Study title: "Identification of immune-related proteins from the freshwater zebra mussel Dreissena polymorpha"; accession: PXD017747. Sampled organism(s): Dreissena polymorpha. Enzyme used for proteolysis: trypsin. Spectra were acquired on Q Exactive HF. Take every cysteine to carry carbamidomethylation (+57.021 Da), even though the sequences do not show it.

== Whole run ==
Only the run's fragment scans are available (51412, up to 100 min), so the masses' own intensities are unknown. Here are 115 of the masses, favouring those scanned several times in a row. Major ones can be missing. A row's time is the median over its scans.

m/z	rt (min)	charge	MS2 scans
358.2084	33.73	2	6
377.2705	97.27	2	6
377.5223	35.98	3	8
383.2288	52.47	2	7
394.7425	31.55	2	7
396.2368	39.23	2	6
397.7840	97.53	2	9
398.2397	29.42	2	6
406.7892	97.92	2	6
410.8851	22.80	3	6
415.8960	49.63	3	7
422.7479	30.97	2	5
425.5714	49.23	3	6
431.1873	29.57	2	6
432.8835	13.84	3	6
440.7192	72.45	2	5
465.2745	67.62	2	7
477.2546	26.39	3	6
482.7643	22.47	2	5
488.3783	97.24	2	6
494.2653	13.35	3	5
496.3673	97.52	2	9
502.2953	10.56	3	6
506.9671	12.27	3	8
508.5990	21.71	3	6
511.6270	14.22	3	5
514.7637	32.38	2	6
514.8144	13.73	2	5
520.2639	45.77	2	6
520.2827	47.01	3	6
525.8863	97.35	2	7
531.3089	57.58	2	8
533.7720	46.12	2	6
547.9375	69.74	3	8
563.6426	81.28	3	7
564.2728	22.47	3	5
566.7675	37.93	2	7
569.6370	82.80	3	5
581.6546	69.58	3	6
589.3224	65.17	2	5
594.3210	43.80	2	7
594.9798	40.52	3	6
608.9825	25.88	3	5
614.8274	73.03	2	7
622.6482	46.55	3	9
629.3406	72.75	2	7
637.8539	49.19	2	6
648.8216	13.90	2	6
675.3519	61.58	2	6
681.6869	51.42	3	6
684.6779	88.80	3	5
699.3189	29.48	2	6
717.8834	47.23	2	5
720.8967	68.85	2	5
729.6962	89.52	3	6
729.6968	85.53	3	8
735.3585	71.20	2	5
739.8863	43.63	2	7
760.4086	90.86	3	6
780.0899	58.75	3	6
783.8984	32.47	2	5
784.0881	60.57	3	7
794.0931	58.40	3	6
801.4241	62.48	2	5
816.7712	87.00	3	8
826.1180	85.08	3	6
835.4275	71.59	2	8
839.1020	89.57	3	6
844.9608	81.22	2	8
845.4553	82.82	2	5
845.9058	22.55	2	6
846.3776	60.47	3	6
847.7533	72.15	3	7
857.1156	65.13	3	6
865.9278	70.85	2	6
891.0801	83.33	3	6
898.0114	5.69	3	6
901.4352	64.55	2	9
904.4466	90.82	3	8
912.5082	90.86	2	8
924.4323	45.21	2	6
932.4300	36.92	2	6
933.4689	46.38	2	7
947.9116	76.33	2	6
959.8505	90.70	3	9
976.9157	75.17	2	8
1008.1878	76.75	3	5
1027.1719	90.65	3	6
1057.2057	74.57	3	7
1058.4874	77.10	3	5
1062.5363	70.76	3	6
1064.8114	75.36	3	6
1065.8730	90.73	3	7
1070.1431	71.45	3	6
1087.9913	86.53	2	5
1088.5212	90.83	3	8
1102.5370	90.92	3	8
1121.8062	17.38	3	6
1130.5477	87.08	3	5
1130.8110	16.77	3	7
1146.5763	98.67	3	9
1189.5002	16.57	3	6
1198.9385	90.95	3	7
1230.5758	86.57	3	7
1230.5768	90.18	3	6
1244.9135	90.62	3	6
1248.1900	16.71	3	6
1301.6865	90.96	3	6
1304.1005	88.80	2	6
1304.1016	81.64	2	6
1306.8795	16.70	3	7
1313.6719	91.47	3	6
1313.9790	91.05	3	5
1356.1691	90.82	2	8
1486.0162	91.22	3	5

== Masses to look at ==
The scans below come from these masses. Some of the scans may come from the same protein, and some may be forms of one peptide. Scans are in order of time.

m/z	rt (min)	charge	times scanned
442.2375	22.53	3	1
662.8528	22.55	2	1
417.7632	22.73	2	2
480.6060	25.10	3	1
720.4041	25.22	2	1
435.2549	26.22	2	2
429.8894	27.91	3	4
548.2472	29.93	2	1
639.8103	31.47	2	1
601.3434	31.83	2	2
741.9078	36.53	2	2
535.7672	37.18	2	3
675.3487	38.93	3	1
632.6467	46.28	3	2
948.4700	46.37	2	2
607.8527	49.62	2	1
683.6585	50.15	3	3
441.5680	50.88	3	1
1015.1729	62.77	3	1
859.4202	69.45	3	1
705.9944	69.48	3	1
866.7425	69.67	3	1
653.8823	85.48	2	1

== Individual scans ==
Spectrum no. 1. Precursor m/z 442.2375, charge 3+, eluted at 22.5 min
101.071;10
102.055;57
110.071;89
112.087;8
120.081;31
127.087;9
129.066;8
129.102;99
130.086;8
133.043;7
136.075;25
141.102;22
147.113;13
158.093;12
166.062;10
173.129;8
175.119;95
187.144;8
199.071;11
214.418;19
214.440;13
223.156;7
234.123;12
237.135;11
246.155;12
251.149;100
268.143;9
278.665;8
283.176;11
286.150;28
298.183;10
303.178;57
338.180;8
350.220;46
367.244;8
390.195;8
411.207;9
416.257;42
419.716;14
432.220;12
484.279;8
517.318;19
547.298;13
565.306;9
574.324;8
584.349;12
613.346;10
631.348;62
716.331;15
Putative peptide: LHVQSEGGTIQR
Confidence in the match: confident, 99%
Source protein: phosphatidylinositol-3,4,5-trisphosphate 5-phosphatase (DPMN_132878, A0A9D4J9A1)
Fragment matches:
101.071;10 "imm(Q)"
102.055;57 "imm(E)"
110.071;89 "imm(H)"
112.087;8 "imm(R-17)"
120.081;31 "none"
127.087;9 "none"
129.066;8 "none"
129.102;99 "none"
130.086;8 "none"
133.043;7 "none"
136.075;25 "none"
141.102;22 "none"
147.113;13 "none"
158.093;12 "y1-17"
166.062;10 "none"
173.129;8 "none"
175.119;95 "y1"
187.144;8 "none"
199.071;11 "none"
214.418;19 "none"
214.440;13 "none"
223.156;7 "a2"
234.123;12 "none"
237.135;11 "internal HV"
246.155;12 "none"
251.149;100 "b2"
268.143;9 "none"
278.665;8 "y5-18^2"
283.176;11 "none"
286.150;28 "y2-17"
298.183;10 "none"
303.178;57 "y2"
338.180;8 "none"
350.220;46 "b3"
367.244;8 "none"
390.195;8 "none"
411.207;9 "none"
416.257;42 "y3"
419.716;14 "none"
432.220;12 "none"
484.279;8 "none"
517.318;19 "y4"
547.298;13 "b5-18"
565.306;9 "b5"
574.324;8 "y5"
584.349;12 "none"
613.346;10 "y6-18"
631.348;62 "y6"
716.331;15 "none"

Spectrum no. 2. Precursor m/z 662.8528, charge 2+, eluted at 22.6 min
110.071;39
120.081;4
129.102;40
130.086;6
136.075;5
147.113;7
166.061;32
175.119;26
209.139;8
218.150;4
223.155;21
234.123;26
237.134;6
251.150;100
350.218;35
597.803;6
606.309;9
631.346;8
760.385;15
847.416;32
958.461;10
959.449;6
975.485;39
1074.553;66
Same neutral mass as scan 1, at another charge and at about the same time. The peaks in common include scan 1's b2, b3, y1 and y6.
Putative peptide: LHVQSEGGTIQR
Confidence in the match: confident, 99%
Source protein: phosphatidylinositol-3,4,5-trisphosphate 5-phosphatase (DPMN_132878, A0A9D4J9A1)
Fragment matches:
110.071;39 "imm(H)"
120.081;4 "none"
129.102;40 "none"
130.086;6 "none"
136.075;5 "none"
147.113;7 "none"
166.061;32 "none"
175.119;26 "y1"
209.139;8 "internal HV-28"
218.150;4 "none"
223.155;21 "a2"
234.123;26 "none"
237.134;6 "internal HV"
251.150;100 "b2"
350.218;35 "b3"
597.803;6 "none"
606.309;9 "y11^2"
631.346;8 "y6"
760.385;15 "none"
847.416;32 "none"
958.461;10 "y9-17"
959.449;6 "none"
975.485;39 "y9"
1074.553;66 "y10"

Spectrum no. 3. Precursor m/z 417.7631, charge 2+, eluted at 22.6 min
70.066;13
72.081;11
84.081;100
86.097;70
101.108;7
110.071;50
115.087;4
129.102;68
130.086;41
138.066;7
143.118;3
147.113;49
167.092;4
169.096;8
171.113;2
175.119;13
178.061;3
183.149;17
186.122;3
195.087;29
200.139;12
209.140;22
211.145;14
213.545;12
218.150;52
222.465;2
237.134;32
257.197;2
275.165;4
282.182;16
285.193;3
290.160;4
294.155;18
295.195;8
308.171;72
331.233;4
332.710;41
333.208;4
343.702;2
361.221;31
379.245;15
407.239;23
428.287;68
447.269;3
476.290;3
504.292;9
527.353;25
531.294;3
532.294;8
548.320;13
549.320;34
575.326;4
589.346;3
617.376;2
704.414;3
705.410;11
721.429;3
Putative peptide: LGHVPIAK
Confidence in the match: confident, 99%
Source protein: phosphoenolpyruvate carboxykinase (GTP) (DPMN_174514, A0A9D4E6I1)
Fragment matches:
70.066;13 "imm(P)"
72.081;11 "imm(V)"
84.081;100 "imm(K-17)"
86.097;70 "imm(L/I)"
101.108;7 "imm(K)"
110.071;50 "imm(H)"
115.087;4 "none"
129.102;68 "y1-18"
130.086;41 "y1-17"
138.066;7 "none"
143.118;3 "a2"
147.113;49 "y1"
167.092;4 "internal GH-28"
169.096;8 "none"
171.113;2 "b2"
175.119;13 "none"
178.061;3 "none"
183.149;17 "internal PI-28"
186.122;3 "none"
195.087;29 "internal GH"
200.139;12 "y2-18"
209.140;22 "internal HV-28"
211.145;14 "internal PI"
213.545;12 "none"
218.150;52 "y2"
222.465;2 "none"
237.134;32 "internal HV"
257.197;2 "none"
275.165;4 "none"
282.182;16 "internal PIA"
285.193;3 "none"
290.160;4 "b3-18"
294.155;18 "internal GHV"
295.195;8 "none"
308.171;72 "b3"
331.233;4 "y3"
332.710;41 "y6^2"
333.208;4 "none"
343.702;2 "none"
361.221;31 "y7^2"
379.245;15 "a4"
407.239;23 "b4"
428.287;68 "y4"
447.269;3 "internal HVPI"
476.290;3 "none"
504.292;9 "b5"
527.353;25 "y5"
531.294;3 "none"
532.294;8 "none"
548.320;13 "none"
549.320;34 "none"
575.326;4 "none"
589.346;3 "none"
617.376;2 "b6"
704.414;3 "y7-17"
705.410;11 "none"
721.429;3 "y7"

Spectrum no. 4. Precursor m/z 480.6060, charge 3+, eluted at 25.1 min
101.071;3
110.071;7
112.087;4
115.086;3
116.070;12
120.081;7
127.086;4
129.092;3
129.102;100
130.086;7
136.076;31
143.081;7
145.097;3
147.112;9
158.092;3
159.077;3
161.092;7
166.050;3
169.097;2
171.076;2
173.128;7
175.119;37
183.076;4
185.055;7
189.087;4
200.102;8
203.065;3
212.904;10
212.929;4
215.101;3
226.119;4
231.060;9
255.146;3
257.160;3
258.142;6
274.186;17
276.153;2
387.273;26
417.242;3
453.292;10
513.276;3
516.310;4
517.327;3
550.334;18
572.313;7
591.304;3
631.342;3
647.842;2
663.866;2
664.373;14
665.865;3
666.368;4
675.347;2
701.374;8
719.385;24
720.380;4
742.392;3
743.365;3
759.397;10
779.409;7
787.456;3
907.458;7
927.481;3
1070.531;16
Putative peptide: LKKYQDNYIVR
Confidence in the match: confident, 99%
Source protein: phosphoenolpyruvate carboxykinase (GTP) (DPMN_174514, A0A9D4E6I1)
Fragment matches:
101.071;3 "imm(Q)"
110.071;7 "none"
112.087;4 "imm(R-17)"
115.086;3 "none"
116.070;12 "none"
120.081;7 "none"
127.086;4 "none"
129.092;3 "none"
129.102;100 "none"
130.086;7 "none"
136.076;31 "imm(Y)"
143.081;7 "none"
145.097;3 "none"
147.112;9 "none"
158.092;3 "y1-17"
159.077;3 "none"
161.092;7 "none"
166.050;3 "none"
169.097;2 "none"
171.076;2 "none"
173.128;7 "none"
175.119;37 "y1"
183.076;4 "none"
185.055;7 "none"
189.087;4 "none"
200.102;8 "none"
203.065;3 "none"
212.904;10 "none"
212.929;4 "none"
215.101;3 "none"
226.119;4 "none"
231.060;9 "none"
255.146;3 "none"
257.160;3 "y2-17"
258.142;6 "none"
274.186;17 "y2"
276.153;2 "none"
387.273;26 "y3"
417.242;3 "none"
453.292;10 "none"
513.276;3 "none"
516.310;4 "b4-17"
517.327;3 "none"
550.334;18 "y4"
572.313;7 "none"
591.304;3 "y9-17^2"
631.342;3 "none"
647.842;2 "none"
663.866;2 "y10^2"
664.373;14 "y5"
665.865;3 "none"
666.368;4 "none"
675.347;2 "none"
701.374;8 "none"
719.385;24 "none"
720.380;4 "none"
742.392;3 "none"
743.365;3 "none"
759.397;10 "b6-17"
779.409;7 "y6"
787.456;3 "none"
907.458;7 "y7"
927.481;3 "none"
1070.531;16 "y8"

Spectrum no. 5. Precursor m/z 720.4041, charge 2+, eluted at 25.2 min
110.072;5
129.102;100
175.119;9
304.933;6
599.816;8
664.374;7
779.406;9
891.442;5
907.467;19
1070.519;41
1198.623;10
The same neutral mass as scan 4, at another charge and at about the same time. Recurring here: scan 4's y1, y5, y6, y7 and y8.
Putative peptide: LKKYQDNYIVR
Confidence in the match: confident, 99%
Source protein: phosphoenolpyruvate carboxykinase (GTP) (DPMN_174514, A0A9D4E6I1)
Fragment matches:
110.072;5 "none"
129.102;100 "none"
175.119;9 "y1"
304.933;6 "none"
599.816;8 "y9^2"
664.374;7 "y5"
779.406;9 "y6"
891.442;5 "none"
907.467;19 "y7"
1070.519;41 "y8"
1198.623;10 "y9"

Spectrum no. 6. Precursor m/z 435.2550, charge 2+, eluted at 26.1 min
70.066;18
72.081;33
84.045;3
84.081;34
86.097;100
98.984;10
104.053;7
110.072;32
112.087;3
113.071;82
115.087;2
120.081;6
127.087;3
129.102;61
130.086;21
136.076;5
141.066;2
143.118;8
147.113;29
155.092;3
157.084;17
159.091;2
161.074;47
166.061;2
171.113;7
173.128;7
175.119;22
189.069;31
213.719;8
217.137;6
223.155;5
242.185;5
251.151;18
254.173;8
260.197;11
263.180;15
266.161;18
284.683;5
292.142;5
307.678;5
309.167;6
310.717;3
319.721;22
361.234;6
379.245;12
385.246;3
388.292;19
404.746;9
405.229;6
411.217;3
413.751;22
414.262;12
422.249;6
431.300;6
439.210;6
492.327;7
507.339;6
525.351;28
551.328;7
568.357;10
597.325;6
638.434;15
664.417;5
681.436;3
Putative peptide: [Carbamyl]-GMLHKLK
Confidence in the match: likely, 70%
Other candidates: GMLHK[Carbamyl]LK - unlikely, 15%
Source protein: phosphoenolpyruvate carboxykinase (GTP) (DPMN_174514, A0A9D4E6I1)
Fragment matches (best match):
70.066;18 "none"
72.081;33 "none"
84.045;3 "none"
84.081;34 "imm(K-17)"
86.097;100 "imm(L/I)"
98.984;10 "none"
104.053;7 "imm(M)"
110.072;32 "imm(H)"
112.087;3 "none"
113.071;82 "none"
115.087;2 "none"
120.081;6 "none"
127.087;3 "none"
129.102;61 "y1-18"
130.086;21 "y1-17"
136.076;5 "none"
141.066;2 "none"
143.118;8 "none"
147.113;29 "y1"
155.092;3 "none"
157.084;17 "none"
159.091;2 "none"
161.074;47 "none"
166.061;2 "none"
171.113;7 "none"
173.128;7 "none"
175.119;22 "none"
189.069;31 "none"
213.719;8 "none"
217.137;6 "none"
223.155;5 "none"
242.185;5 "y2-18"
251.151;18 "none"
254.173;8 "none"
260.197;11 "y2"
263.180;15 "y4^2"
266.161;18 "none"
284.683;5 "none"
292.142;5 "none"
307.678;5 "none"
309.167;6 "none"
310.717;3 "none"
319.721;22 "y5^2"
361.234;6 "none"
379.245;12 "internal LHK"
385.246;3 "y6^2"
388.292;19 "y3"
404.746;9 "none"
405.229;6 "none"
411.217;3 "none"
413.751;22 "none"
414.262;12 "none"
422.249;6 "none"
431.300;6 "none"
439.210;6 "none"
492.327;7 "internal LHKL"
507.339;6 "y4-18"
525.351;28 "y4"
551.328;7 "none"
568.357;10 "none"
597.325;6 "none"
638.434;15 "y5"
664.417;5 "none"
681.436;3 "none"

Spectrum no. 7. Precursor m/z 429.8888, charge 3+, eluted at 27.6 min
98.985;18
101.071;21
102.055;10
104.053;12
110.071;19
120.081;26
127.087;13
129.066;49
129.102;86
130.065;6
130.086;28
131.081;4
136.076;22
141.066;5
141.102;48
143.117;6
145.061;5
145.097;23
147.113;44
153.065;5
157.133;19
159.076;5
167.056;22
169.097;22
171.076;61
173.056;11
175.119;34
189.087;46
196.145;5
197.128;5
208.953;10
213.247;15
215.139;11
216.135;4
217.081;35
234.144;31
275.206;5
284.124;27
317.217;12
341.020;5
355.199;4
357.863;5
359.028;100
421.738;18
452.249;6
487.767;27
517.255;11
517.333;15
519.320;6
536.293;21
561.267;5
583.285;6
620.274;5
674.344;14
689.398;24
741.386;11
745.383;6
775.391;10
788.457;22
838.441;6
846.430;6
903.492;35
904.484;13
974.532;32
Putative peptide: TDPADVARVESK
Confidence in the match: confident, 99%
Source protein: phosphoenolpyruvate carboxykinase (GTP) (DPMN_174514, A0A9D4E6I1)
Fragment matches:
98.985;18 "none"
101.071;21 "none"
102.055;10 "imm(E)"
104.053;12 "none"
110.071;19 "none"
120.081;26 "none"
127.087;13 "none"
129.066;49 "none"
129.102;86 "y1-18"
130.065;6 "none"
130.086;28 "y1-17"
131.081;4 "none"
136.076;22 "none"
141.066;5 "none"
141.102;48 "none"
143.117;6 "none"
145.061;5 "none"
145.097;23 "none"
147.113;44 "y1"
153.065;5 "none"
157.133;19 "none"
159.076;5 "none"
167.056;22 "none"
169.097;22 "none"
171.076;61 "none"
173.056;11 "none"
175.119;34 "none"
189.087;46 "a2"
196.145;5 "none"
197.128;5 "none"
208.953;10 "none"
213.247;15 "none"
215.139;11 "none"
216.135;4 "y2-18"
217.081;35 "b2"
234.144;31 "y2"
275.206;5 "none"
284.124;27 "internal DPA"
317.217;12 "none"
341.020;5 "none"
355.199;4 "none"
357.863;5 "y10^3"
359.028;100 "none"
421.738;18 "none"
452.249;6 "y8^2"
487.767;27 "y9^2"
517.255;11 "none"
517.333;15 "none"
519.320;6 "none"
536.293;21 "y10^2"
561.267;5 "none"
583.285;6 "none"
620.274;5 "none"
674.344;14 "none"
689.398;24 "y6"
741.386;11 "none"
745.383;6 "none"
775.391;10 "none"
788.457;22 "y7"
838.441;6 "none"
846.430;6 "none"
903.492;35 "y8"
904.484;13 "none"
974.532;32 "y9"

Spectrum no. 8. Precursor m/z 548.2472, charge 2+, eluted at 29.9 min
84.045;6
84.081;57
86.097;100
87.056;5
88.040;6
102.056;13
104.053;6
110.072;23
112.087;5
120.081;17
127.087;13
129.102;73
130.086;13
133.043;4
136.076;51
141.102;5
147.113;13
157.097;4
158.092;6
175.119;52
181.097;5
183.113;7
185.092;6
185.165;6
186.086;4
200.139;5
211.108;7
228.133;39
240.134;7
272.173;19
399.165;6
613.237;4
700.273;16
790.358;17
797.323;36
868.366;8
Putative peptide: INAPSYCDR
Confidence in the match: confident, 99%
Source protein: phosphatidylinositol-3,4,5-trisphosphate 5-phosphatase (DPMN_132878, A0A9D4J9A1)
Fragment matches:
84.045;6 "none"
84.081;57 "none"
86.097;100 "imm(L/I)"
87.056;5 "imm(N)"
88.040;6 "imm(D)"
102.056;13 "none"
104.053;6 "none"
110.072;23 "none"
112.087;5 "imm(R-17)"
120.081;17 "none"
127.087;13 "none"
129.102;73 "none"
130.086;13 "none"
133.043;4 "imm(C(cam))"
136.076;51 "imm(Y)"
141.102;5 "none"
147.113;13 "none"
157.097;4 "internal PS-28"
158.092;6 "y1-17"
175.119;52 "y1"
181.097;5 "none"
183.113;7 "none"
185.092;6 "internal PS"
185.165;6 "none"
186.086;4 "internal NA"
200.139;5 "a2"
211.108;7 "b2-17"
228.133;39 "b2"
240.134;7 "none"
272.173;19 "none"
399.165;6 "y6^2"
613.237;4 "y4"
700.273;16 "y5"
790.358;17 "none"
797.323;36 "y6"
868.366;8 "y7"

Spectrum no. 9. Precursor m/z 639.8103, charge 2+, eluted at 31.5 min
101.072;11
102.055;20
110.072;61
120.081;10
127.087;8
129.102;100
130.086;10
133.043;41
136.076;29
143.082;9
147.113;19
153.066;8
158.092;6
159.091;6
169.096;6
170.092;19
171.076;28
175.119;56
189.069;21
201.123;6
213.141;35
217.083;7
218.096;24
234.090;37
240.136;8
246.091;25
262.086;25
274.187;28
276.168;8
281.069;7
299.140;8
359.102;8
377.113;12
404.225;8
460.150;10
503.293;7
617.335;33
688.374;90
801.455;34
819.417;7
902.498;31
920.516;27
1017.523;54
Putative peptide: CTDTLANVQTR
Confidence in the match: confident, 99%
Source protein: Dynactin subunit 3 (DPMN_104385, A0A9D4K304)
Fragment matches:
101.072;11 "imm(Q)"
102.055;20 "none"
110.072;61 "none"
120.081;10 "none"
127.087;8 "none"
129.102;100 "none"
130.086;10 "none"
133.043;41 "a1"
136.076;29 "none"
143.082;9 "none"
147.113;19 "none"
153.066;8 "none"
158.092;6 "y1-17"
159.091;6 "none"
169.096;6 "none"
170.092;19 "none"
171.076;28 "none"
175.119;56 "y1"
189.069;21 "none"
201.123;6 "none"
213.141;35 "none"
217.083;7 "internal TD"
218.096;24 "none"
234.090;37 "a2"
240.136;8 "none"
246.091;25 "none"
262.086;25 "b2"
274.187;28 "none"
276.168;8 "y2"
281.069;7 "none"
299.140;8 "none"
359.102;8 "b3-18"
377.113;12 "b3"
404.225;8 "y3"
460.150;10 "b4-18"
503.293;7 "y4"
617.335;33 "y5"
688.374;90 "y6"
801.455;34 "y7"
819.417;7 "none"
902.498;31 "y8"
920.516;27 "none"
1017.523;54 "y9"

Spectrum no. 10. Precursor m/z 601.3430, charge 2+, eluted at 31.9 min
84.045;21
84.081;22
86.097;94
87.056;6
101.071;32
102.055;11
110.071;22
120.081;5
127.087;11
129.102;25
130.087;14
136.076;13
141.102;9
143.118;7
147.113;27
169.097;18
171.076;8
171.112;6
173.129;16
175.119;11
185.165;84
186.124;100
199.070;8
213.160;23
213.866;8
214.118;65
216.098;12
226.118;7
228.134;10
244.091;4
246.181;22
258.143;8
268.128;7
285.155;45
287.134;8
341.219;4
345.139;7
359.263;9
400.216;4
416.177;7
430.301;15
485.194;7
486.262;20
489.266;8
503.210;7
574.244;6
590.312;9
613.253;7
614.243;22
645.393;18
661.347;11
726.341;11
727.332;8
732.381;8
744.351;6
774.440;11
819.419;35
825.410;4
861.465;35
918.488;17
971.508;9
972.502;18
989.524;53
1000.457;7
Putative peptide: TNAISIQDLVK
Confidence in the match: probable, 85%
Source protein: Uncharacterized protein (DPMN_035814, A0A9D4RKW9)
Fragment matches:
84.045;21 "imm(Q-17)"
84.081;22 "imm(K-17)"
86.097;94 "imm(L/I)"
87.056;6 "imm(N)"
101.071;32 "imm(Q)"
102.055;11 "none"
110.071;22 "none"
120.081;5 "none"
127.087;11 "none"
129.102;25 "y1-18"
130.087;14 "y1-17"
136.076;13 "none"
141.102;9 "none"
143.118;7 "none"
147.113;27 "y1"
169.097;18 "none"
171.076;8 "none"
171.112;6 "none"
173.129;16 "none"
175.119;11 "none"
185.165;84 "none"
186.124;100 "none"
199.070;8 "b2-17"
213.160;23 "none"
213.866;8 "none"
214.118;65 "none"
216.098;12 "b2"
226.118;7 "none"
228.134;10 "none"
244.091;4 "none"
246.181;22 "y2"
258.143;8 "none"
268.128;7 "none"
285.155;45 "none"
287.134;8 "b3"
341.219;4 "none"
345.139;7 "none"
359.263;9 "y3"
400.216;4 "b4"
416.177;7 "none"
430.301;15 "none"
485.194;7 "none"
486.262;20 "none"
489.266;8 "none"
503.210;7 "none"
574.244;6 "none"
590.312;9 "none"
613.253;7 "none"
614.243;22 "none"
645.393;18 "none"
661.347;11 "none"
726.341;11 "none"
727.332;8 "none"
732.381;8 "none"
744.351;6 "none"
774.440;11 "none"
819.419;35 "none"
825.410;4 "b8-18"
861.465;35 "none"
918.488;17 "none"
971.508;9 "none"
972.502;18 "none"
989.524;53 "none"
1000.457;7 "none"
Apparently also in the isolation window: NVAVSAATNEVK/2 at m/z 601.82, with b2 214.118, b3 285.155, y4 489.266, y5 590.312, y6 661.347, y8 819.419, y9 918.488, y10 989.524

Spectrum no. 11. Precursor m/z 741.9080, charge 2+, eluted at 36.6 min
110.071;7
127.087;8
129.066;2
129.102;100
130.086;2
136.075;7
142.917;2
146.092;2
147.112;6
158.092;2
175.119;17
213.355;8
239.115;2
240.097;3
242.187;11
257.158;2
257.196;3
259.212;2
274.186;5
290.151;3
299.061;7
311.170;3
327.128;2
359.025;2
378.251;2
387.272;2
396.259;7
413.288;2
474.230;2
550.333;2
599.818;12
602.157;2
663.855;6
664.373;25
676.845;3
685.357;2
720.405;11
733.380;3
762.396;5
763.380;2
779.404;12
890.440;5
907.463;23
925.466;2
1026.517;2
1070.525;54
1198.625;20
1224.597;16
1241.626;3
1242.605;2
Putative peptide: LKK[Carbamyl]YQDNYIVR
Confidence in the match: possible, 50%
Other candidates: LK[Carbamyl]KYQDNYIVR - unlikely, 20%; [Carbamyl]-LKKYQDNYIVR - unlikely, 20%
Source protein: phosphoenolpyruvate carboxykinase (GTP) (DPMN_174514, A0A9D4E6I1)
Fragment matches (best match):
110.071;7 "none"
127.087;8 "none"
129.066;2 "none"
129.102;100 "none"
130.086;2 "none"
136.075;7 "imm(Y)"
142.917;2 "none"
146.092;2 "none"
147.112;6 "none"
158.092;2 "y1-17"
175.119;17 "y1"
213.355;8 "none"
239.115;2 "none"
240.097;3 "none"
242.187;11 "b2"
257.158;2 "y2-17"
257.196;3 "none"
259.212;2 "none"
274.186;5 "y2"
290.151;3 "none"
299.061;7 "none"
311.170;3 "none"
327.128;2 "none"
359.025;2 "none"
378.251;2 "none"
387.272;2 "y3"
396.259;7 "b3-17"
413.288;2 "b3"
474.230;2 "none"
550.333;2 "y4"
599.818;12 "none"
602.157;2 "none"
663.855;6 "none"
664.373;25 "y5"
676.845;3 "y10-17^2"
685.357;2 "y10^2"
720.405;11 "none"
733.380;3 "none"
762.396;5 "none"
763.380;2 "none"
779.404;12 "y6"
890.440;5 "y7-17"
907.463;23 "y7"
925.466;2 "none"
1026.517;2 "none"
1070.525;54 "y8"
1198.625;20 "none"
1224.597;16 "y9-17"
1241.626;3 "y9"
1242.605;2 "none"

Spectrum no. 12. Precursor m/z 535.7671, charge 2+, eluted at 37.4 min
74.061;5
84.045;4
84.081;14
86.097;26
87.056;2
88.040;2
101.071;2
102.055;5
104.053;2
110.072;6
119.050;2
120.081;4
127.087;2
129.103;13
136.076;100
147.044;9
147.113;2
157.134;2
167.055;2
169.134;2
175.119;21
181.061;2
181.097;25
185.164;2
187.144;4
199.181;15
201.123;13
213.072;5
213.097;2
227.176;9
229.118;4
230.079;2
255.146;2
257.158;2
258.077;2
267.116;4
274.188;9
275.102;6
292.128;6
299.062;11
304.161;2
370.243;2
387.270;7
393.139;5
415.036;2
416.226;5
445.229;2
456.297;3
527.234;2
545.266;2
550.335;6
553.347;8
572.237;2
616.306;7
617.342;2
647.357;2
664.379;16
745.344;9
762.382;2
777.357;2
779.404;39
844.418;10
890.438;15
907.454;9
Relative to scan 5, the neutral mass is about 369.27 Da lighter. Recurring here: that scan's y1, y5, y6 and y7.
Putative peptide: YQDNYIVR
Confidence in the match: confident, 99%
Source protein: phosphoenolpyruvate carboxykinase (GTP) (DPMN_174514, A0A9D4E6I1)
Fragment matches:
74.061;5 "none"
84.045;4 "imm(Q-17)"
84.081;14 "none"
86.097;26 "imm(L/I)"
87.056;2 "imm(N)"
88.040;2 "imm(D)"
101.071;2 "imm(Q)"
102.055;5 "none"
104.053;2 "none"
110.072;6 "none"
119.050;2 "none"
120.081;4 "none"
127.087;2 "none"
129.103;13 "none"
136.076;100 "imm(Y)"
147.044;9 "none"
147.113;2 "none"
157.134;2 "none"
167.055;2 "none"
169.134;2 "none"
175.119;21 "y1"
181.061;2 "none"
181.097;25 "none"
185.164;2 "none"
187.144;4 "none"
199.181;15 "none"
201.123;13 "none"
213.072;5 "none"
213.097;2 "none"
227.176;9 "none"
229.118;4 "none"
230.079;2 "internal DN"
255.146;2 "none"
257.158;2 "y2-17"
258.077;2 "none"
267.116;4 "none"
274.188;9 "y2"
275.102;6 "b2-17"
292.128;6 "b2"
299.062;11 "none"
304.161;2 "none"
370.243;2 "y3-17"
387.270;7 "y3"
393.139;5 "internal DNY"
415.036;2 "none"
416.226;5 "none"
445.229;2 "y7-18^2"
456.297;3 "none"
527.234;2 "none"
545.266;2 "none"
550.335;6 "y4"
553.347;8 "none"
572.237;2 "none"
616.306;7 "none"
617.342;2 "none"
647.357;2 "y5-17"
664.379;16 "y5"
745.344;9 "none"
762.382;2 "y6-17"
777.357;2 "none"
779.404;39 "y6"
844.418;10 "none"
890.438;15 "y7-17"
907.454;9 "y7"

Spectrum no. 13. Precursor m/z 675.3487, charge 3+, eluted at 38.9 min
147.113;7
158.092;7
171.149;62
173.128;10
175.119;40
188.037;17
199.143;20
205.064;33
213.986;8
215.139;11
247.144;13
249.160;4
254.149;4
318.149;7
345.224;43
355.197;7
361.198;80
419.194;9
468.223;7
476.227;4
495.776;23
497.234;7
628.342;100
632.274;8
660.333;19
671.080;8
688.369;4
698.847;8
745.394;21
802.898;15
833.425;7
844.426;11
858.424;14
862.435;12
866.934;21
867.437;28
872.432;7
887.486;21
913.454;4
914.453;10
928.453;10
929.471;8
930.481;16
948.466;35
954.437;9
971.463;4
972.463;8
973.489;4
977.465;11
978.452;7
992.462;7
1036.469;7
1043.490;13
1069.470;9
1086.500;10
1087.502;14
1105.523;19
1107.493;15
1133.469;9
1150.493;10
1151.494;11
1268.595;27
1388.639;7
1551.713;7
Putative peptide: KYQDNYIVRTDPADVAR
Confidence in the match: probable, 90%
Source protein: phosphoenolpyruvate carboxykinase (GTP) (DPMN_174514, A0A9D4E6I1)
Fragment matches:
147.113;7 "none"
158.092;7 "y1-17"
171.149;62 "none"
173.128;10 "none"
175.119;40 "y1"
188.037;17 "none"
199.143;20 "none"
205.064;33 "none"
213.986;8 "none"
215.139;11 "none"
247.144;13 "none"
249.160;4 "none"
254.149;4 "none"
318.149;7 "none"
345.224;43 "y3"
355.197;7 "none"
361.198;80 "none"
419.194;9 "none"
468.223;7 "none"
476.227;4 "none"
495.776;23 "none"
497.234;7 "none"
628.342;100 "y6"
632.274;8 "b5-17"
660.333;19 "none"
671.080;8 "none"
688.369;4 "y12^2"
698.847;8 "b11^2"
745.394;21 "y13^2"
802.898;15 "y14^2"
833.425;7 "none"
844.426;11 "none"
858.424;14 "y15-17^2"
862.435;12 "none"
866.934;21 "y15^2"
867.437;28 "y15^2+i"
872.432;7 "none"
887.486;21 "none"
913.454;4 "none"
914.453;10 "none"
928.453;10 "none"
929.471;8 "none"
930.481;16 "none"
948.466;35 "y16^2"
954.437;9 "none"
971.463;4 "none"
972.463;8 "none"
973.489;4 "none"
977.465;11 "none"
978.452;7 "none"
992.462;7 "none"
1036.469;7 "none"
1043.490;13 "none"
1069.470;9 "none"
1086.500;10 "none"
1087.502;14 "none"
1105.523;19 "none"
1107.493;15 "none"
1133.469;9 "none"
1150.493;10 "none"
1151.494;11 "none"
1268.595;27 "none"
1388.639;7 "none"
1551.713;7 "none"

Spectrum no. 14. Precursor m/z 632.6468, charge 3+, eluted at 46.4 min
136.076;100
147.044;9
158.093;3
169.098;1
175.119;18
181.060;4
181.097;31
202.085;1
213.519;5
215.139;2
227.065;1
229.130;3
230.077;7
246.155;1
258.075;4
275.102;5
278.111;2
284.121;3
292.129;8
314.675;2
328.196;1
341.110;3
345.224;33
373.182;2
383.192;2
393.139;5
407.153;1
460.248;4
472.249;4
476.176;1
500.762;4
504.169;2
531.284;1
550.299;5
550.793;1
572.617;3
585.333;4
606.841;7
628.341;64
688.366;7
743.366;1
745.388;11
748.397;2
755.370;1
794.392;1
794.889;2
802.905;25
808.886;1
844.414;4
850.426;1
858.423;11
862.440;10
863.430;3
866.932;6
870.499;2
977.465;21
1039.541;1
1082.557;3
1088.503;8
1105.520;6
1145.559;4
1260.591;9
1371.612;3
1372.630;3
Relative to scan 13, the neutral mass is about 128.11 Da lighter. The peaks in common include that scan's y1, y3, y6, y12^2, y13^2, y14^2 and y15^2.
Putative peptide: YQDNYIVRTDPADVAR
Confidence in the match: confident, 99%
Source protein: phosphoenolpyruvate carboxykinase (GTP) (DPMN_174514, A0A9D4E6I1)
Fragment matches:
136.076;100 "imm(Y)"
147.044;9 "none"
158.093;3 "y1-17"
169.098;1 "internal PA"
175.119;18 "y1"
181.060;4 "none"
181.097;31 "none"
202.085;1 "none"
213.519;5 "none"
215.139;2 "none"
227.065;1 "none"
229.130;3 "y2-17"
230.077;7 "internal DN"
246.155;1 "y2"
258.075;4 "none"
275.102;5 "b2-17"
278.111;2 "internal NY"
284.121;3 "internal DPA"
292.129;8 "b2"
314.675;2 "y6^2"
328.196;1 "y3-17"
341.110;3 "none"
345.224;33 "y3"
373.182;2 "internal RTD"
383.192;2 "internal PADV"
393.139;5 "internal DNY"
407.153;1 "b3"
460.248;4 "y4"
472.249;4 "internal VRTD"
476.176;1 "none"
500.762;4 "y9^2"
504.169;2 "b4-17"
531.284;1 "y5"
550.299;5 "y10^2"
550.793;1 "none"
572.617;3 "none"
585.333;4 "none"
606.841;7 "y11^2"
628.341;64 "y6"
688.366;7 "y12^2"
743.366;1 "y7"
745.388;11 "y13^2"
748.397;2 "none"
755.370;1 "none"
794.392;1 "y14-17^2"
794.889;2 "y14-17^2+i"
802.905;25 "y14^2"
808.886;1 "none"
844.414;4 "y8"
850.426;1 "none"
858.423;11 "y15-17^2"
862.440;10 "none"
863.430;3 "none"
866.932;6 "y15^2"
870.499;2 "none"
977.465;21 "none"
1039.541;1 "none"
1082.557;3 "y10-17"
1088.503;8 "none"
1105.520;6 "none"
1145.559;4 "none"
1260.591;9 "none"
1371.612;3 "none"
1372.630;3 "none"

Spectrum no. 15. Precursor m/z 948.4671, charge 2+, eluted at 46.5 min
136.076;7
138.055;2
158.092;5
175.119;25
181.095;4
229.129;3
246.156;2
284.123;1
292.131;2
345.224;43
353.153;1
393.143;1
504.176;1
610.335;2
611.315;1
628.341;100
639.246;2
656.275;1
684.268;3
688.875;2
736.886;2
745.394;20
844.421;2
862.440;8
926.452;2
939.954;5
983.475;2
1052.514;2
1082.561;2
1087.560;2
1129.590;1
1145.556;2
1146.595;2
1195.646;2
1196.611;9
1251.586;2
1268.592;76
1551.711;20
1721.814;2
The same neutral mass as scan 14, at another charge and at about the same time. Shared peaks include scan 14's b2, y1, y2, y3, y6, y8 and y13^2.
Putative peptide: YQDNYIVRTDPADVAR
Confidence in the match: confident, 99%
Source protein: phosphoenolpyruvate carboxykinase (GTP) (DPMN_174514, A0A9D4E6I1)
Fragment matches:
136.076;7 "imm(Y)"
138.055;2 "none"
158.092;5 "y1-17"
175.119;25 "y1"
181.095;4 "none"
229.129;3 "y2-17"
246.156;2 "y2"
284.123;1 "internal DPA"
292.131;2 "b2"
345.224;43 "y3"
353.153;1 "none"
393.143;1 "internal DNY"
504.176;1 "b4-17"
610.335;2 "y6-18"
611.315;1 "y6-17"
628.341;100 "y6"
639.246;2 "none"
656.275;1 "none"
684.268;3 "b5"
688.875;2 "none"
736.886;2 "y13-17^2"
745.394;20 "y13^2"
844.421;2 "y8"
862.440;8 "none"
926.452;2 "none"
939.954;5 "prec-17^2"
983.475;2 "none"
1052.514;2 "b8"
1082.561;2 "y10-17"
1087.560;2 "none"
1129.590;1 "none"
1145.556;2 "none"
1146.595;2 "none"
1195.646;2 "y11-17"
1196.611;9 "none"
1251.586;2 "none"
1268.592;76 "b10"
1551.711;20 "b13"
1721.814;2 "b15"

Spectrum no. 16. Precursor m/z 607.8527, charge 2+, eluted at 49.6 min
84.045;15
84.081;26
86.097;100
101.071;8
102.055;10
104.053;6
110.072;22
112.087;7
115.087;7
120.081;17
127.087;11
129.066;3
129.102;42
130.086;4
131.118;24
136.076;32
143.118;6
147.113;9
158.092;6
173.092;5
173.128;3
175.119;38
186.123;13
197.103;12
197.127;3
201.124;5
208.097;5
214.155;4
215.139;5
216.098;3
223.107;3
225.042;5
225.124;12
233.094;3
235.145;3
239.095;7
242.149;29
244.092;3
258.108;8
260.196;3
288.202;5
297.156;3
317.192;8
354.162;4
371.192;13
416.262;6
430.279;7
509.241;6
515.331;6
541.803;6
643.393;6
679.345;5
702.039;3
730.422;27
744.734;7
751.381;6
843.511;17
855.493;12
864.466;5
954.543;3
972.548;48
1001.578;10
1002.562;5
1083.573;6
Putative peptide: LQELSQVQLR selected as M+1
Confidence in the match: confident, 99%
Source protein: Dynactin subunit 3 (DPMN_104385, A0A9D4K304)
Fragment matches:
84.045;15 "imm(E-18)"
84.081;26 "none"
86.097;100 "imm(L/I)"
101.071;8 "imm(Q)"
102.055;10 "imm(E)"
104.053;6 "none"
110.072;22 "none"
112.087;7 "imm(R-17)"
115.087;7 "none"
120.081;17 "none"
127.087;11 "none"
129.066;3 "none"
129.102;42 "none"
130.086;4 "none"
131.118;24 "none"
136.076;32 "none"
143.118;6 "none"
147.113;9 "none"
158.092;6 "y1-17"
173.092;5 "none"
173.128;3 "internal LS-28"
175.119;38 "y1"
186.123;13 "none"
197.103;12 "none"
197.127;3 "none"
201.124;5 "internal LS"
208.097;5 "none"
214.155;4 "a2"
215.139;5 "none"
216.098;3 "internal SQ"
223.107;3 "none"
225.042;5 "none"
225.124;12 "b2-17"
233.094;3 "none"
235.145;3 "none"
239.095;7 "none"
242.149;29 "b2"
244.092;3 "none"
258.108;8 "internal QE"
260.196;3 "none"
288.202;5 "y2"
297.156;3 "none"
317.192;8 "none"
354.162;4 "b3-17"
371.192;13 "b3"
416.262;6 "y3"
430.279;7 "none"
509.241;6 "none"
515.331;6 "y4"
541.803;6 "y9-18^2"
643.393;6 "y5"
679.345;5 "none"
702.039;3 "none"
730.422;27 "y6"
744.734;7 "none"
751.381;6 "none"
843.511;17 "y7"
855.493;12 "none"
864.466;5 "none"
954.543;3 "y8-18"
972.548;48 "y8"
1001.578;10 "none"
1002.562;5 "none"
1083.573;6 "y9-17"

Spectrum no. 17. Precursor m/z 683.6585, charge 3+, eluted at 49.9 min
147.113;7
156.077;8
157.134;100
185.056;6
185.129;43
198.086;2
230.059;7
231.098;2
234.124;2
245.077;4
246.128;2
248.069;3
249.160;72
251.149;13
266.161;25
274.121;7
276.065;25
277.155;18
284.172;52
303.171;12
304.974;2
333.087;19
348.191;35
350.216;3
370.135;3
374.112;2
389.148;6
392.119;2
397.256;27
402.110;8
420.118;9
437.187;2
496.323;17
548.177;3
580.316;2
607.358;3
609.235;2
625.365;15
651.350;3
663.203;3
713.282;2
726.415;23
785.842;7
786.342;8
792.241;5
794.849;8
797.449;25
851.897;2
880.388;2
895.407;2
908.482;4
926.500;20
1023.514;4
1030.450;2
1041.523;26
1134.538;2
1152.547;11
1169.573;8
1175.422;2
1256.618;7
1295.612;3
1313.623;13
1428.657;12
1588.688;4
Putative peptide: AIYICDGSQDEATEVIHK
Confidence in the match: confident, 99%
Source protein: phosphoenolpyruvate carboxykinase (GTP) (DPMN_174514, A0A9D4E6I1)
Fragment matches:
147.113;7 "y1"
156.077;8 "none"
157.134;100 "a2"
185.056;6 "none"
185.129;43 "b2"
198.086;2 "none"
230.059;7 "none"
231.098;2 "internal TE"
234.124;2 "none"
245.077;4 "internal DE"
246.128;2 "internal IC-28"
248.069;3 "internal CD-28"
249.160;72 "internal IY-28"
251.149;13 "internal IH"
266.161;25 "y2-18"
274.121;7 "internal IC"
276.065;25 "internal CD"
277.155;18 "internal IY"
284.172;52 "y2"
303.171;12 "none"
304.974;2 "none"
333.087;19 "internal CDG"
348.191;35 "b3"
350.216;3 "internal VIH"
370.135;3 "none"
374.112;2 "none"
389.148;6 "internal ICD"
392.119;2 "none"
397.256;27 "y3"
402.110;8 "none"
420.118;9 "internal CDGS"
437.187;2 "internal YIC"
496.323;17 "y4"
548.177;3 "none"
580.316;2 "none"
607.358;3 "y5-18"
609.235;2 "none"
625.365;15 "y5"
651.350;3 "none"
663.203;3 "none"
713.282;2 "none"
726.415;23 "y6"
785.842;7 "y14-18^2"
786.342;8 "y14-17^2"
792.241;5 "none"
794.849;8 "y14^2"
797.449;25 "y7"
851.897;2 "none"
880.388;2 "b8"
895.407;2 "none"
908.482;4 "y8-18"
926.500;20 "y8"
1023.514;4 "y9-18"
1030.450;2 "none"
1041.523;26 "y9"
1134.538;2 "none"
1152.547;11 "y10-17"
1169.573;8 "y10"
1175.422;2 "none"
1256.618;7 "y11"
1295.612;3 "y12-18"
1313.623;13 "y12"
1428.657;12 "y13"
1588.688;4 "y14"

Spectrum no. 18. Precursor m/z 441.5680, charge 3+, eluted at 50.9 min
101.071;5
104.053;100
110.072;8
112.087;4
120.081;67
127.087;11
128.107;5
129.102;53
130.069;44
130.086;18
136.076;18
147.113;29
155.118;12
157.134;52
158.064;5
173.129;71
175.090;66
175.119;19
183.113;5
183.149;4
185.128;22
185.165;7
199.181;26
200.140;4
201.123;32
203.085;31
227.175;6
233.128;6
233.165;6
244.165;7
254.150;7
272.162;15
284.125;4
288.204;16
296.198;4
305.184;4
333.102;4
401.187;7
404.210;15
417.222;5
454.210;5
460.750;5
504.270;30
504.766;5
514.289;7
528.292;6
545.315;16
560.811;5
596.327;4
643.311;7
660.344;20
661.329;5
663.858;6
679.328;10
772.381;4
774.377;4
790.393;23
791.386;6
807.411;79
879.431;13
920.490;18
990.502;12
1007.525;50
Putative peptide: MALSIFDRNQK
Confidence in the match: confident, 99%
Source protein: lysoplasmalogenase (DPMN_094570, A0A9D4R226)
Fragment matches:
101.071;5 "imm(Q)"
104.053;100 "imm(M)"
110.072;8 "none"
112.087;4 "imm(R-17)"
120.081;67 "imm(F)"
127.087;11 "none"
128.107;5 "none"
129.102;53 "y1-18"
130.069;44 "none"
130.086;18 "y1-17"
136.076;18 "none"
147.113;29 "y1"
155.118;12 "none"
157.134;52 "internal AL-28"
158.064;5 "none"
173.129;71 "internal LS-28"
175.090;66 "a2"
175.119;19 "none"
183.113;5 "internal LS-18"
183.149;4 "none"
185.128;22 "internal AL"
185.165;7 "none"
199.181;26 "none"
200.140;4 "none"
201.123;32 "internal LS"
203.085;31 "b2"
227.175;6 "none"
233.128;6 "none"
233.165;6 "none"
244.165;7 "none"
254.150;7 "internal ALS-18"
272.162;15 "internal ALS"
284.125;4 "none"
288.204;16 "none"
296.198;4 "none"
305.184;4 "none"
333.102;4 "none"
401.187;7 "none"
404.210;15 "y6^2"
417.222;5 "none"
454.210;5 "none"
460.750;5 "y7^2"
504.270;30 "y8^2"
504.766;5 "none"
514.289;7 "none"
528.292;6 "y4-17"
545.315;16 "y4"
560.811;5 "y9^2"
596.327;4 "y10^2"
643.311;7 "y5-17"
660.344;20 "y5"
661.329;5 "none"
663.858;6 "none"
679.328;10 "none"
772.381;4 "none"
774.377;4 "none"
790.393;23 "y6-17"
791.386;6 "none"
807.411;79 "y6"
879.431;13 "none"
920.490;18 "y7"
990.502;12 "y8-17"
1007.525;50 "y8"

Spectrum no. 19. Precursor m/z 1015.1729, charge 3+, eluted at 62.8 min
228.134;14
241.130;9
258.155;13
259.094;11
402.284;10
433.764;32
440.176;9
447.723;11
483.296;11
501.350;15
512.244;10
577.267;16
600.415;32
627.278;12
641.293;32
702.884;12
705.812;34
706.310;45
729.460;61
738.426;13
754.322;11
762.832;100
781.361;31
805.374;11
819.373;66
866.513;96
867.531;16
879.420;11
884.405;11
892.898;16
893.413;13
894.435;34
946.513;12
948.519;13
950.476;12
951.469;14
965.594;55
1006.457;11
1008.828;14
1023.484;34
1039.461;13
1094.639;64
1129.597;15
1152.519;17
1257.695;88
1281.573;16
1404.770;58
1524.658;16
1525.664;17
Putative peptide: TRHQEEIEEEENLFYEVHEVVVRK selected as M+2
Confidence in the match: confident, 99%
Source protein: phosphoenolpyruvate carboxykinase (GTP) (DPMN_174514, A0A9D4E6I1)
Fragment matches:
228.134;14 "internal NL"
241.130;9 "b2-17"
258.155;13 "b2"
259.094;11 "internal EE"
402.284;10 "y3"
433.764;32 "y7^2"
440.176;9 "none"
447.723;11 "b7^2"
483.296;11 "y8^2"
501.350;15 "y4"
512.244;10 "b8^2"
577.267;16 "none"
600.415;32 "y5"
627.278;12 "none"
641.293;32 "b10^2"
702.884;12 "y11^2"
705.812;34 "b11^2"
706.310;45 "b11^2+i"
729.460;61 "y6"
738.426;13 "none"
754.322;11 "b12-17^2"
762.832;100 "b12^2"
781.361;31 "b6"
805.374;11 "none"
819.373;66 "b13^2"
866.513;96 "y7"
867.531;16 "none"
879.420;11 "none"
884.405;11 "b14-17^2"
892.898;16 "b14^2"
893.413;13 "none"
894.435;34 "b7"
946.513;12 "none"
948.519;13 "none"
950.476;12 "none"
951.469;14 "none"
965.594;55 "y8"
1006.457;11 "b8-17"
1008.828;14 "prec-17^3"
1023.484;34 "b8"
1039.461;13 "none"
1094.639;64 "y9"
1129.597;15 "none"
1152.519;17 "b9"
1257.695;88 "y10"
1281.573;16 "b10"
1404.770;58 "y11"
1524.658;16 "b12"
1525.664;17 "b12+i"

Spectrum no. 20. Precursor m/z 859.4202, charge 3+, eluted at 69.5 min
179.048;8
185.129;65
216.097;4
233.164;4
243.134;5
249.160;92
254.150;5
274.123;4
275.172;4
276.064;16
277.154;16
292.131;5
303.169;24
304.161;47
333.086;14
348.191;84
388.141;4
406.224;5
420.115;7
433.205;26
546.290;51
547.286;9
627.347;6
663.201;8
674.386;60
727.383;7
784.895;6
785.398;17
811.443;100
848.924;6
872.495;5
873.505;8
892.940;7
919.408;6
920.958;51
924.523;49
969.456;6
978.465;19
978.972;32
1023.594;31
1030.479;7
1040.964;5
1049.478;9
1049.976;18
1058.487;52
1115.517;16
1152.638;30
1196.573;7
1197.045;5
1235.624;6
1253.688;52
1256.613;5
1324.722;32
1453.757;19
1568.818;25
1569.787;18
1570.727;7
Compared with scan 17, the neutral mass is about 527.29 Da heavier. Recurring here: that scan's b2 and b3. Shifted by that mass: that scan's y1 to 674.386 (y5 here), y2 to 811.443 (y6 here), y3 to 924.523 (y7 here), y4 to 1023.594 (y8 here), y5 to 1152.638 (y9 here).
Putative peptide: AIYICDGSQDEATEVIHKLEER
Confidence in the match: probable, 90%
Source protein: phosphoenolpyruvate carboxykinase (GTP) (DPMN_174514, A0A9D4E6I1)
Fragment matches:
179.048;8 "none"
185.129;65 "b2"
216.097;4 "internal SQ"
233.164;4 "none"
243.134;5 "internal LE"
249.160;92 "internal IY-28"
254.150;5 "none"
274.123;4 "internal IC"
275.172;4 "none"
276.064;16 "internal CD"
277.154;16 "internal IY"
292.131;5 "none"
303.169;24 "none"
304.161;47 "y2"
333.086;14 "internal CDG"
348.191;84 "b3"
388.141;4 "none"
406.224;5 "y6^2"
420.115;7 "internal CDGS"
433.205;26 "y3"
546.290;51 "y4"
547.286;9 "none"
627.347;6 "y10^2"
663.201;8 "none"
674.386;60 "y5"
727.383;7 "y12^2"
784.895;6 "y13^2"
785.398;17 "none"
811.443;100 "y6"
848.924;6 "y14^2"
872.495;5 "none"
873.505;8 "none"
892.940;7 "none"
919.408;6 "none"
920.958;51 "y16^2"
924.523;49 "y7"
969.456;6 "y17-18^2"
978.465;19 "y17^2"
978.972;32 "y17^2+i"
1023.594;31 "y8"
1030.479;7 "none"
1040.964;5 "none"
1049.478;9 "y18-18^2"
1049.976;18 "y18-17^2"
1058.487;52 "y18^2"
1115.517;16 "none"
1152.638;30 "y9"
1196.573;7 "y20^2"
1197.045;5 "none"
1235.624;6 "none"
1253.688;52 "y10"
1256.613;5 "none"
1324.722;32 "y11"
1453.757;19 "y12"
1568.818;25 "none"
1569.787;18 "none"
1570.727;7 "none"

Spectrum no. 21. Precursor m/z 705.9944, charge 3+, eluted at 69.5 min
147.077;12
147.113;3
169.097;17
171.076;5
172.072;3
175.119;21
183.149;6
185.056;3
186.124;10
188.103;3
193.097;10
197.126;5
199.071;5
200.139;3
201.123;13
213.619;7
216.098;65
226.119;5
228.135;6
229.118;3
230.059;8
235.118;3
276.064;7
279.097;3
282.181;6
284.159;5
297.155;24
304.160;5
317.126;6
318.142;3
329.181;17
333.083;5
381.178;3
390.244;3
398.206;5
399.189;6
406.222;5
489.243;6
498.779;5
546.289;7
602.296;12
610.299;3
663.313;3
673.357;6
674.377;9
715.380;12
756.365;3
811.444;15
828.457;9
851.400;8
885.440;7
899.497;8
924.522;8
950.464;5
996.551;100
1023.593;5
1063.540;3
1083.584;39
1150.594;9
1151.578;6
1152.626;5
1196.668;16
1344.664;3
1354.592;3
Relative to scan 20, this peptide measures about 460.28 Da lighter. The peaks in common include scan 20's y2, y4, y5, y6, y6^2, y7, y8 and y9.
Putative peptide: CDGSQDEATEVIHKLEER
Confidence in the match: confident, 99%
Source protein: phosphoenolpyruvate carboxykinase (GTP) (DPMN_174514, A0A9D4E6I1)
Fragment matches:
147.077;12 "none"
147.113;3 "none"
169.097;17 "none"
171.076;5 "none"
172.072;3 "none"
175.119;21 "y1"
183.149;6 "none"
185.056;3 "none"
186.124;10 "none"
188.103;3 "none"
193.097;10 "none"
197.126;5 "none"
199.071;5 "none"
200.139;3 "none"
201.123;13 "none"
213.619;7 "none"
216.098;65 "none"
226.119;5 "none"
228.135;6 "none"
229.118;3 "none"
230.059;8 "none"
235.118;3 "none"
276.064;7 "b2"
279.097;3 "none"
282.181;6 "none"
284.159;5 "none"
297.155;24 "none"
304.160;5 "y2"
317.126;6 "none"
318.142;3 "none"
329.181;17 "y5-17^2"
333.083;5 "b3"
381.178;3 "none"
390.244;3 "none"
398.206;5 "none"
399.189;6 "none"
406.222;5 "y6^2"
489.243;6 "none"
498.779;5 "none"
546.289;7 "y4"
602.296;12 "none"
610.299;3 "none"
663.313;3 "none"
673.357;6 "none"
674.377;9 "y5"
715.380;12 "none"
756.365;3 "none"
811.444;15 "y6"
828.457;9 "none"
851.400;8 "none"
885.440;7 "none"
899.497;8 "none"
924.522;8 "y7"
950.464;5 "none"
996.551;100 "none"
1023.593;5 "y8"
1063.540;3 "none"
1083.584;39 "none"
1150.594;9 "none"
1151.578;6 "none"
1152.626;5 "y9"
1196.668;16 "none"
1344.664;3 "none"
1354.592;3 "none"

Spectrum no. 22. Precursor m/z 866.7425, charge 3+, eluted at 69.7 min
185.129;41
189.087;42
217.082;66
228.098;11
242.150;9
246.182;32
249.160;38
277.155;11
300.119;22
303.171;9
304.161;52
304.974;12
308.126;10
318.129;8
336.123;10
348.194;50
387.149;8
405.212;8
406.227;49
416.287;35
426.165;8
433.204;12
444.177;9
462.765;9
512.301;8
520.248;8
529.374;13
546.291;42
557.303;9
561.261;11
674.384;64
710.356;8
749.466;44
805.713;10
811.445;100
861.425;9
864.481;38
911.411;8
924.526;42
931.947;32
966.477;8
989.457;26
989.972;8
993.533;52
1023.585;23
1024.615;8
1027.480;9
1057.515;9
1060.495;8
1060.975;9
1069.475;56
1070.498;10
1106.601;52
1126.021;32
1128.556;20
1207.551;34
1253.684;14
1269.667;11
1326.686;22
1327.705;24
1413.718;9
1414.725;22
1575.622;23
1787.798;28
Compared with scan 20, the neutral mass is about 21.97 Da heavier. Shared peaks include that scan's y3, y4, y5, y6, y6^2, y7, y8 and y10. Moved by the same mass, divided by the ion's charge: scan 20's y16^2 to 931.947, y17^2 to 989.457, y18^2 to 1069.475, y20^2 to 1207.551.
Putative peptide: AIYICDGSQDEATEVIHKLEER + a sodium ion in place of a proton (+21.982 Da) (site open)
Confidence in the match: probable, 90%
Source protein: phosphoenolpyruvate carboxykinase (GTP) (DPMN_174514, A0A9D4E6I1)
Fragment matches:
185.129;41 "b2"
189.087;42 "none"
217.082;66 "none"
228.098;11 "none"
242.150;9 "none"
246.182;32 "none"
249.160;38 "internal IY-28"
277.155;11 "internal IY"
300.119;22 "none"
303.171;9 "none"
304.161;52 "y2"
304.974;12 "none"
308.126;10 "none"
318.129;8 "none"
336.123;10 "none"
348.194;50 "b3"
387.149;8 "none"
405.212;8 "none"
406.227;49 "y6^2"
416.287;35 "none"
426.165;8 "none"
433.204;12 "y3"
444.177;9 "none"
462.765;9 "y7^2"
512.301;8 "y8^2"
520.248;8 "none"
529.374;13 "none"
546.291;42 "y4"
557.303;9 "none"
561.261;11 "none"
674.384;64 "y5"
710.356;8 "none"
749.466;44 "none"
805.713;10 "none"
811.445;100 "y6"
861.425;9 "none"
864.481;38 "none"
911.411;8 "none"
924.526;42 "y7"
931.947;32 "y16^2"
966.477;8 "none"
989.457;26 "y17^2"
989.972;8 "none"
993.533;52 "none"
1023.585;23 "y8"
1024.615;8 "none"
1027.480;9 "none"
1057.515;9 "none"
1060.495;8 "none"
1060.975;9 "y18-17^2"
1069.475;56 "y18^2"
1070.498;10 "none"
1106.601;52 "none"
1126.021;32 "y19^2"
1128.556;20 "none"
1207.551;34 "y20^2"
1253.684;14 "y10"
1269.667;11 "none"
1326.686;22 "none"
1327.705;24 "none"
1413.718;9 "none"
1414.725;22 "none"
1575.622;23 "b14"
1787.798;28 "b16"

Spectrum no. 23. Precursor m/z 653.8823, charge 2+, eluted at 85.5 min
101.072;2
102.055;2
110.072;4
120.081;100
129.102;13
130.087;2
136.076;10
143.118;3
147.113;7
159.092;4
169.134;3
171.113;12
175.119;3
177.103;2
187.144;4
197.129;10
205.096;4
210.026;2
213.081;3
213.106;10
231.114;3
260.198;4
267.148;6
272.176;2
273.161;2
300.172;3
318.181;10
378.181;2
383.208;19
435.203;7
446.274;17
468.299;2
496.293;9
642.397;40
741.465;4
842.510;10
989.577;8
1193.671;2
Putative peptide: IGFFTVPVWLK
Confidence in the match: confident, 99%
Source protein: phosphatidylinositol-3,4,5-trisphosphate 5-phosphatase (DPMN_132878, A0A9D4J9A1)
Fragment matches:
101.072;2 "none"
102.055;2 "none"
110.072;4 "none"
120.081;100 "imm(F)"
129.102;13 "y1-18"
130.087;2 "y1-17"
136.076;10 "none"
143.118;3 "a2"
147.113;7 "y1"
159.092;4 "imm(W)"
169.134;3 "internal VP-28"
171.113;12 "b2"
175.119;3 "none"
177.103;2 "internal GF-28"
187.144;4 "none"
197.129;10 "internal VP"
205.096;4 "internal GF"
210.026;2 "none"
213.081;3 "none"
213.106;10 "none"
231.114;3 "none"
260.198;4 "y2"
267.148;6 "none"
272.176;2 "none"
273.161;2 "none"
300.172;3 "b3-18"
318.181;10 "b3"
378.181;2 "none"
383.208;19 "internal PVW"
435.203;7 "none"
446.274;17 "y3"
468.299;2 "none"
496.293;9 "internal PVWL"
642.397;40 "y5"
741.465;4 "y6"
842.510;10 "y7"
989.577;8 "y8"
1193.671;2 "y10"

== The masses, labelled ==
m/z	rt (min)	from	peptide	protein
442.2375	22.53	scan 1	LHVQSEGGTIQR	phosphatidylinositol-3,4,5-trisphosphate 5-phosphatase (A0A9D4J9A1)
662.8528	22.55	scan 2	LHVQSEGGTIQR	phosphatidylinositol-3,4,5-trisphosphate 5-phosphatase (A0A9D4J9A1)
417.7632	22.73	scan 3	LGHVPIAK	phosphoenolpyruvate carboxykinase (GTP) (A0A9D4E6I1)
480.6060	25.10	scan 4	LKKYQDNYIVR	phosphoenolpyruvate carboxykinase (GTP) (A0A9D4E6I1)
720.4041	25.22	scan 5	LKKYQDNYIVR	phosphoenolpyruvate carboxykinase (GTP) (A0A9D4E6I1)
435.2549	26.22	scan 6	[Carbamyl]-GMLHKLK (site uncertain)	phosphoenolpyruvate carboxykinase (GTP) (A0A9D4E6I1)
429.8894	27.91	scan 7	TDPADVARVESK	phosphoenolpyruvate carboxykinase (GTP) (A0A9D4E6I1)
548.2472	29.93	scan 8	INAPSYCDR	phosphatidylinositol-3,4,5-trisphosphate 5-phosphatase (A0A9D4J9A1)
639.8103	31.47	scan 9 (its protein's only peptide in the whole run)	CTDTLANVQTR	Dynactin subunit 3 (A0A9D4K304) (rests on one peptide)
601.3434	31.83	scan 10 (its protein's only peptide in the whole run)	TNAISIQDLVK	Uncharacterized protein (A0A9D4RKW9) (rests on one peptide)
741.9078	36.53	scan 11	LKK[Carbamyl]YQDNYIVR (site uncertain)	phosphoenolpyruvate carboxykinase (GTP) (A0A9D4E6I1)
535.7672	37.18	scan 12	YQDNYIVR	phosphoenolpyruvate carboxykinase (GTP) (A0A9D4E6I1)
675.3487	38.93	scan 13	KYQDNYIVRTDPADVAR	phosphoenolpyruvate carboxykinase (GTP) (A0A9D4E6I1)
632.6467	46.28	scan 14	YQDNYIVRTDPADVAR	phosphoenolpyruvate carboxykinase (GTP) (A0A9D4E6I1)
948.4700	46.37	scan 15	YQDNYIVRTDPADVAR	phosphoenolpyruvate carboxykinase (GTP) (A0A9D4E6I1)
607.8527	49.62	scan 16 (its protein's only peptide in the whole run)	LQELSQVQLR selected as M+1	Dynactin subunit 3 (A0A9D4K304) (rests on one peptide)
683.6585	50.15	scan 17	AIYICDGSQDEATEVIHK	phosphoenolpyruvate carboxykinase (GTP) (A0A9D4E6I1)
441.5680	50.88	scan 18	MALSIFDRNQK	lysoplasmalogenase (A0A9D4R226)
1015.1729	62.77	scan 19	TRHQEEIEEEENLFYEVHEVVVRK selected as M+2	phosphoenolpyruvate carboxykinase (GTP) (A0A9D4E6I1)
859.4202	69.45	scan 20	AIYICDGSQDEATEVIHKLEER	phosphoenolpyruvate carboxykinase (GTP) (A0A9D4E6I1)
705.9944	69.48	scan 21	CDGSQDEATEVIHKLEER	phosphoenolpyruvate carboxykinase (GTP) (A0A9D4E6I1)
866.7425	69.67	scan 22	AIYICDGSQDEATEVIHKLEER and a sodium ion in place of a proton (+21.982 Da), position not fixed by the fragments	phosphoenolpyruvate carboxykinase (GTP) (A0A9D4E6I1)
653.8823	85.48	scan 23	IGFFTVPVWLK	phosphatidylinositol-3,4,5-trisphosphate 5-phosphatase (A0A9D4J9A1)

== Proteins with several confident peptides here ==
- Scans 1, 2, 8 and 23: 3 peptides of phosphatidylinositol-3,4,5-trisphosphate 5-phosphatase (DPMN_132878, A0A9D4J9A1). These scans cover residues 18-29, 644-652 and 752-762 of its 1287 residues.
- Scans 3, 4, 5, 6, 7, 11, 12, 13, 14, 15, 17, 19, 20, 21 and 22: 11 peptides of phosphoenolpyruvate carboxykinase (GTP) (DPMN_174514, A0A9D4E6I1). These scans cover residues 4-35 and 60-109 of its 650 residues.
- Scans 9 and 16: 2 peptides of Dynactin subunit 3 (DPMN_104385, A0A9D4K304). These scans cover residues 38-48 and 131-140 of its 191 residues.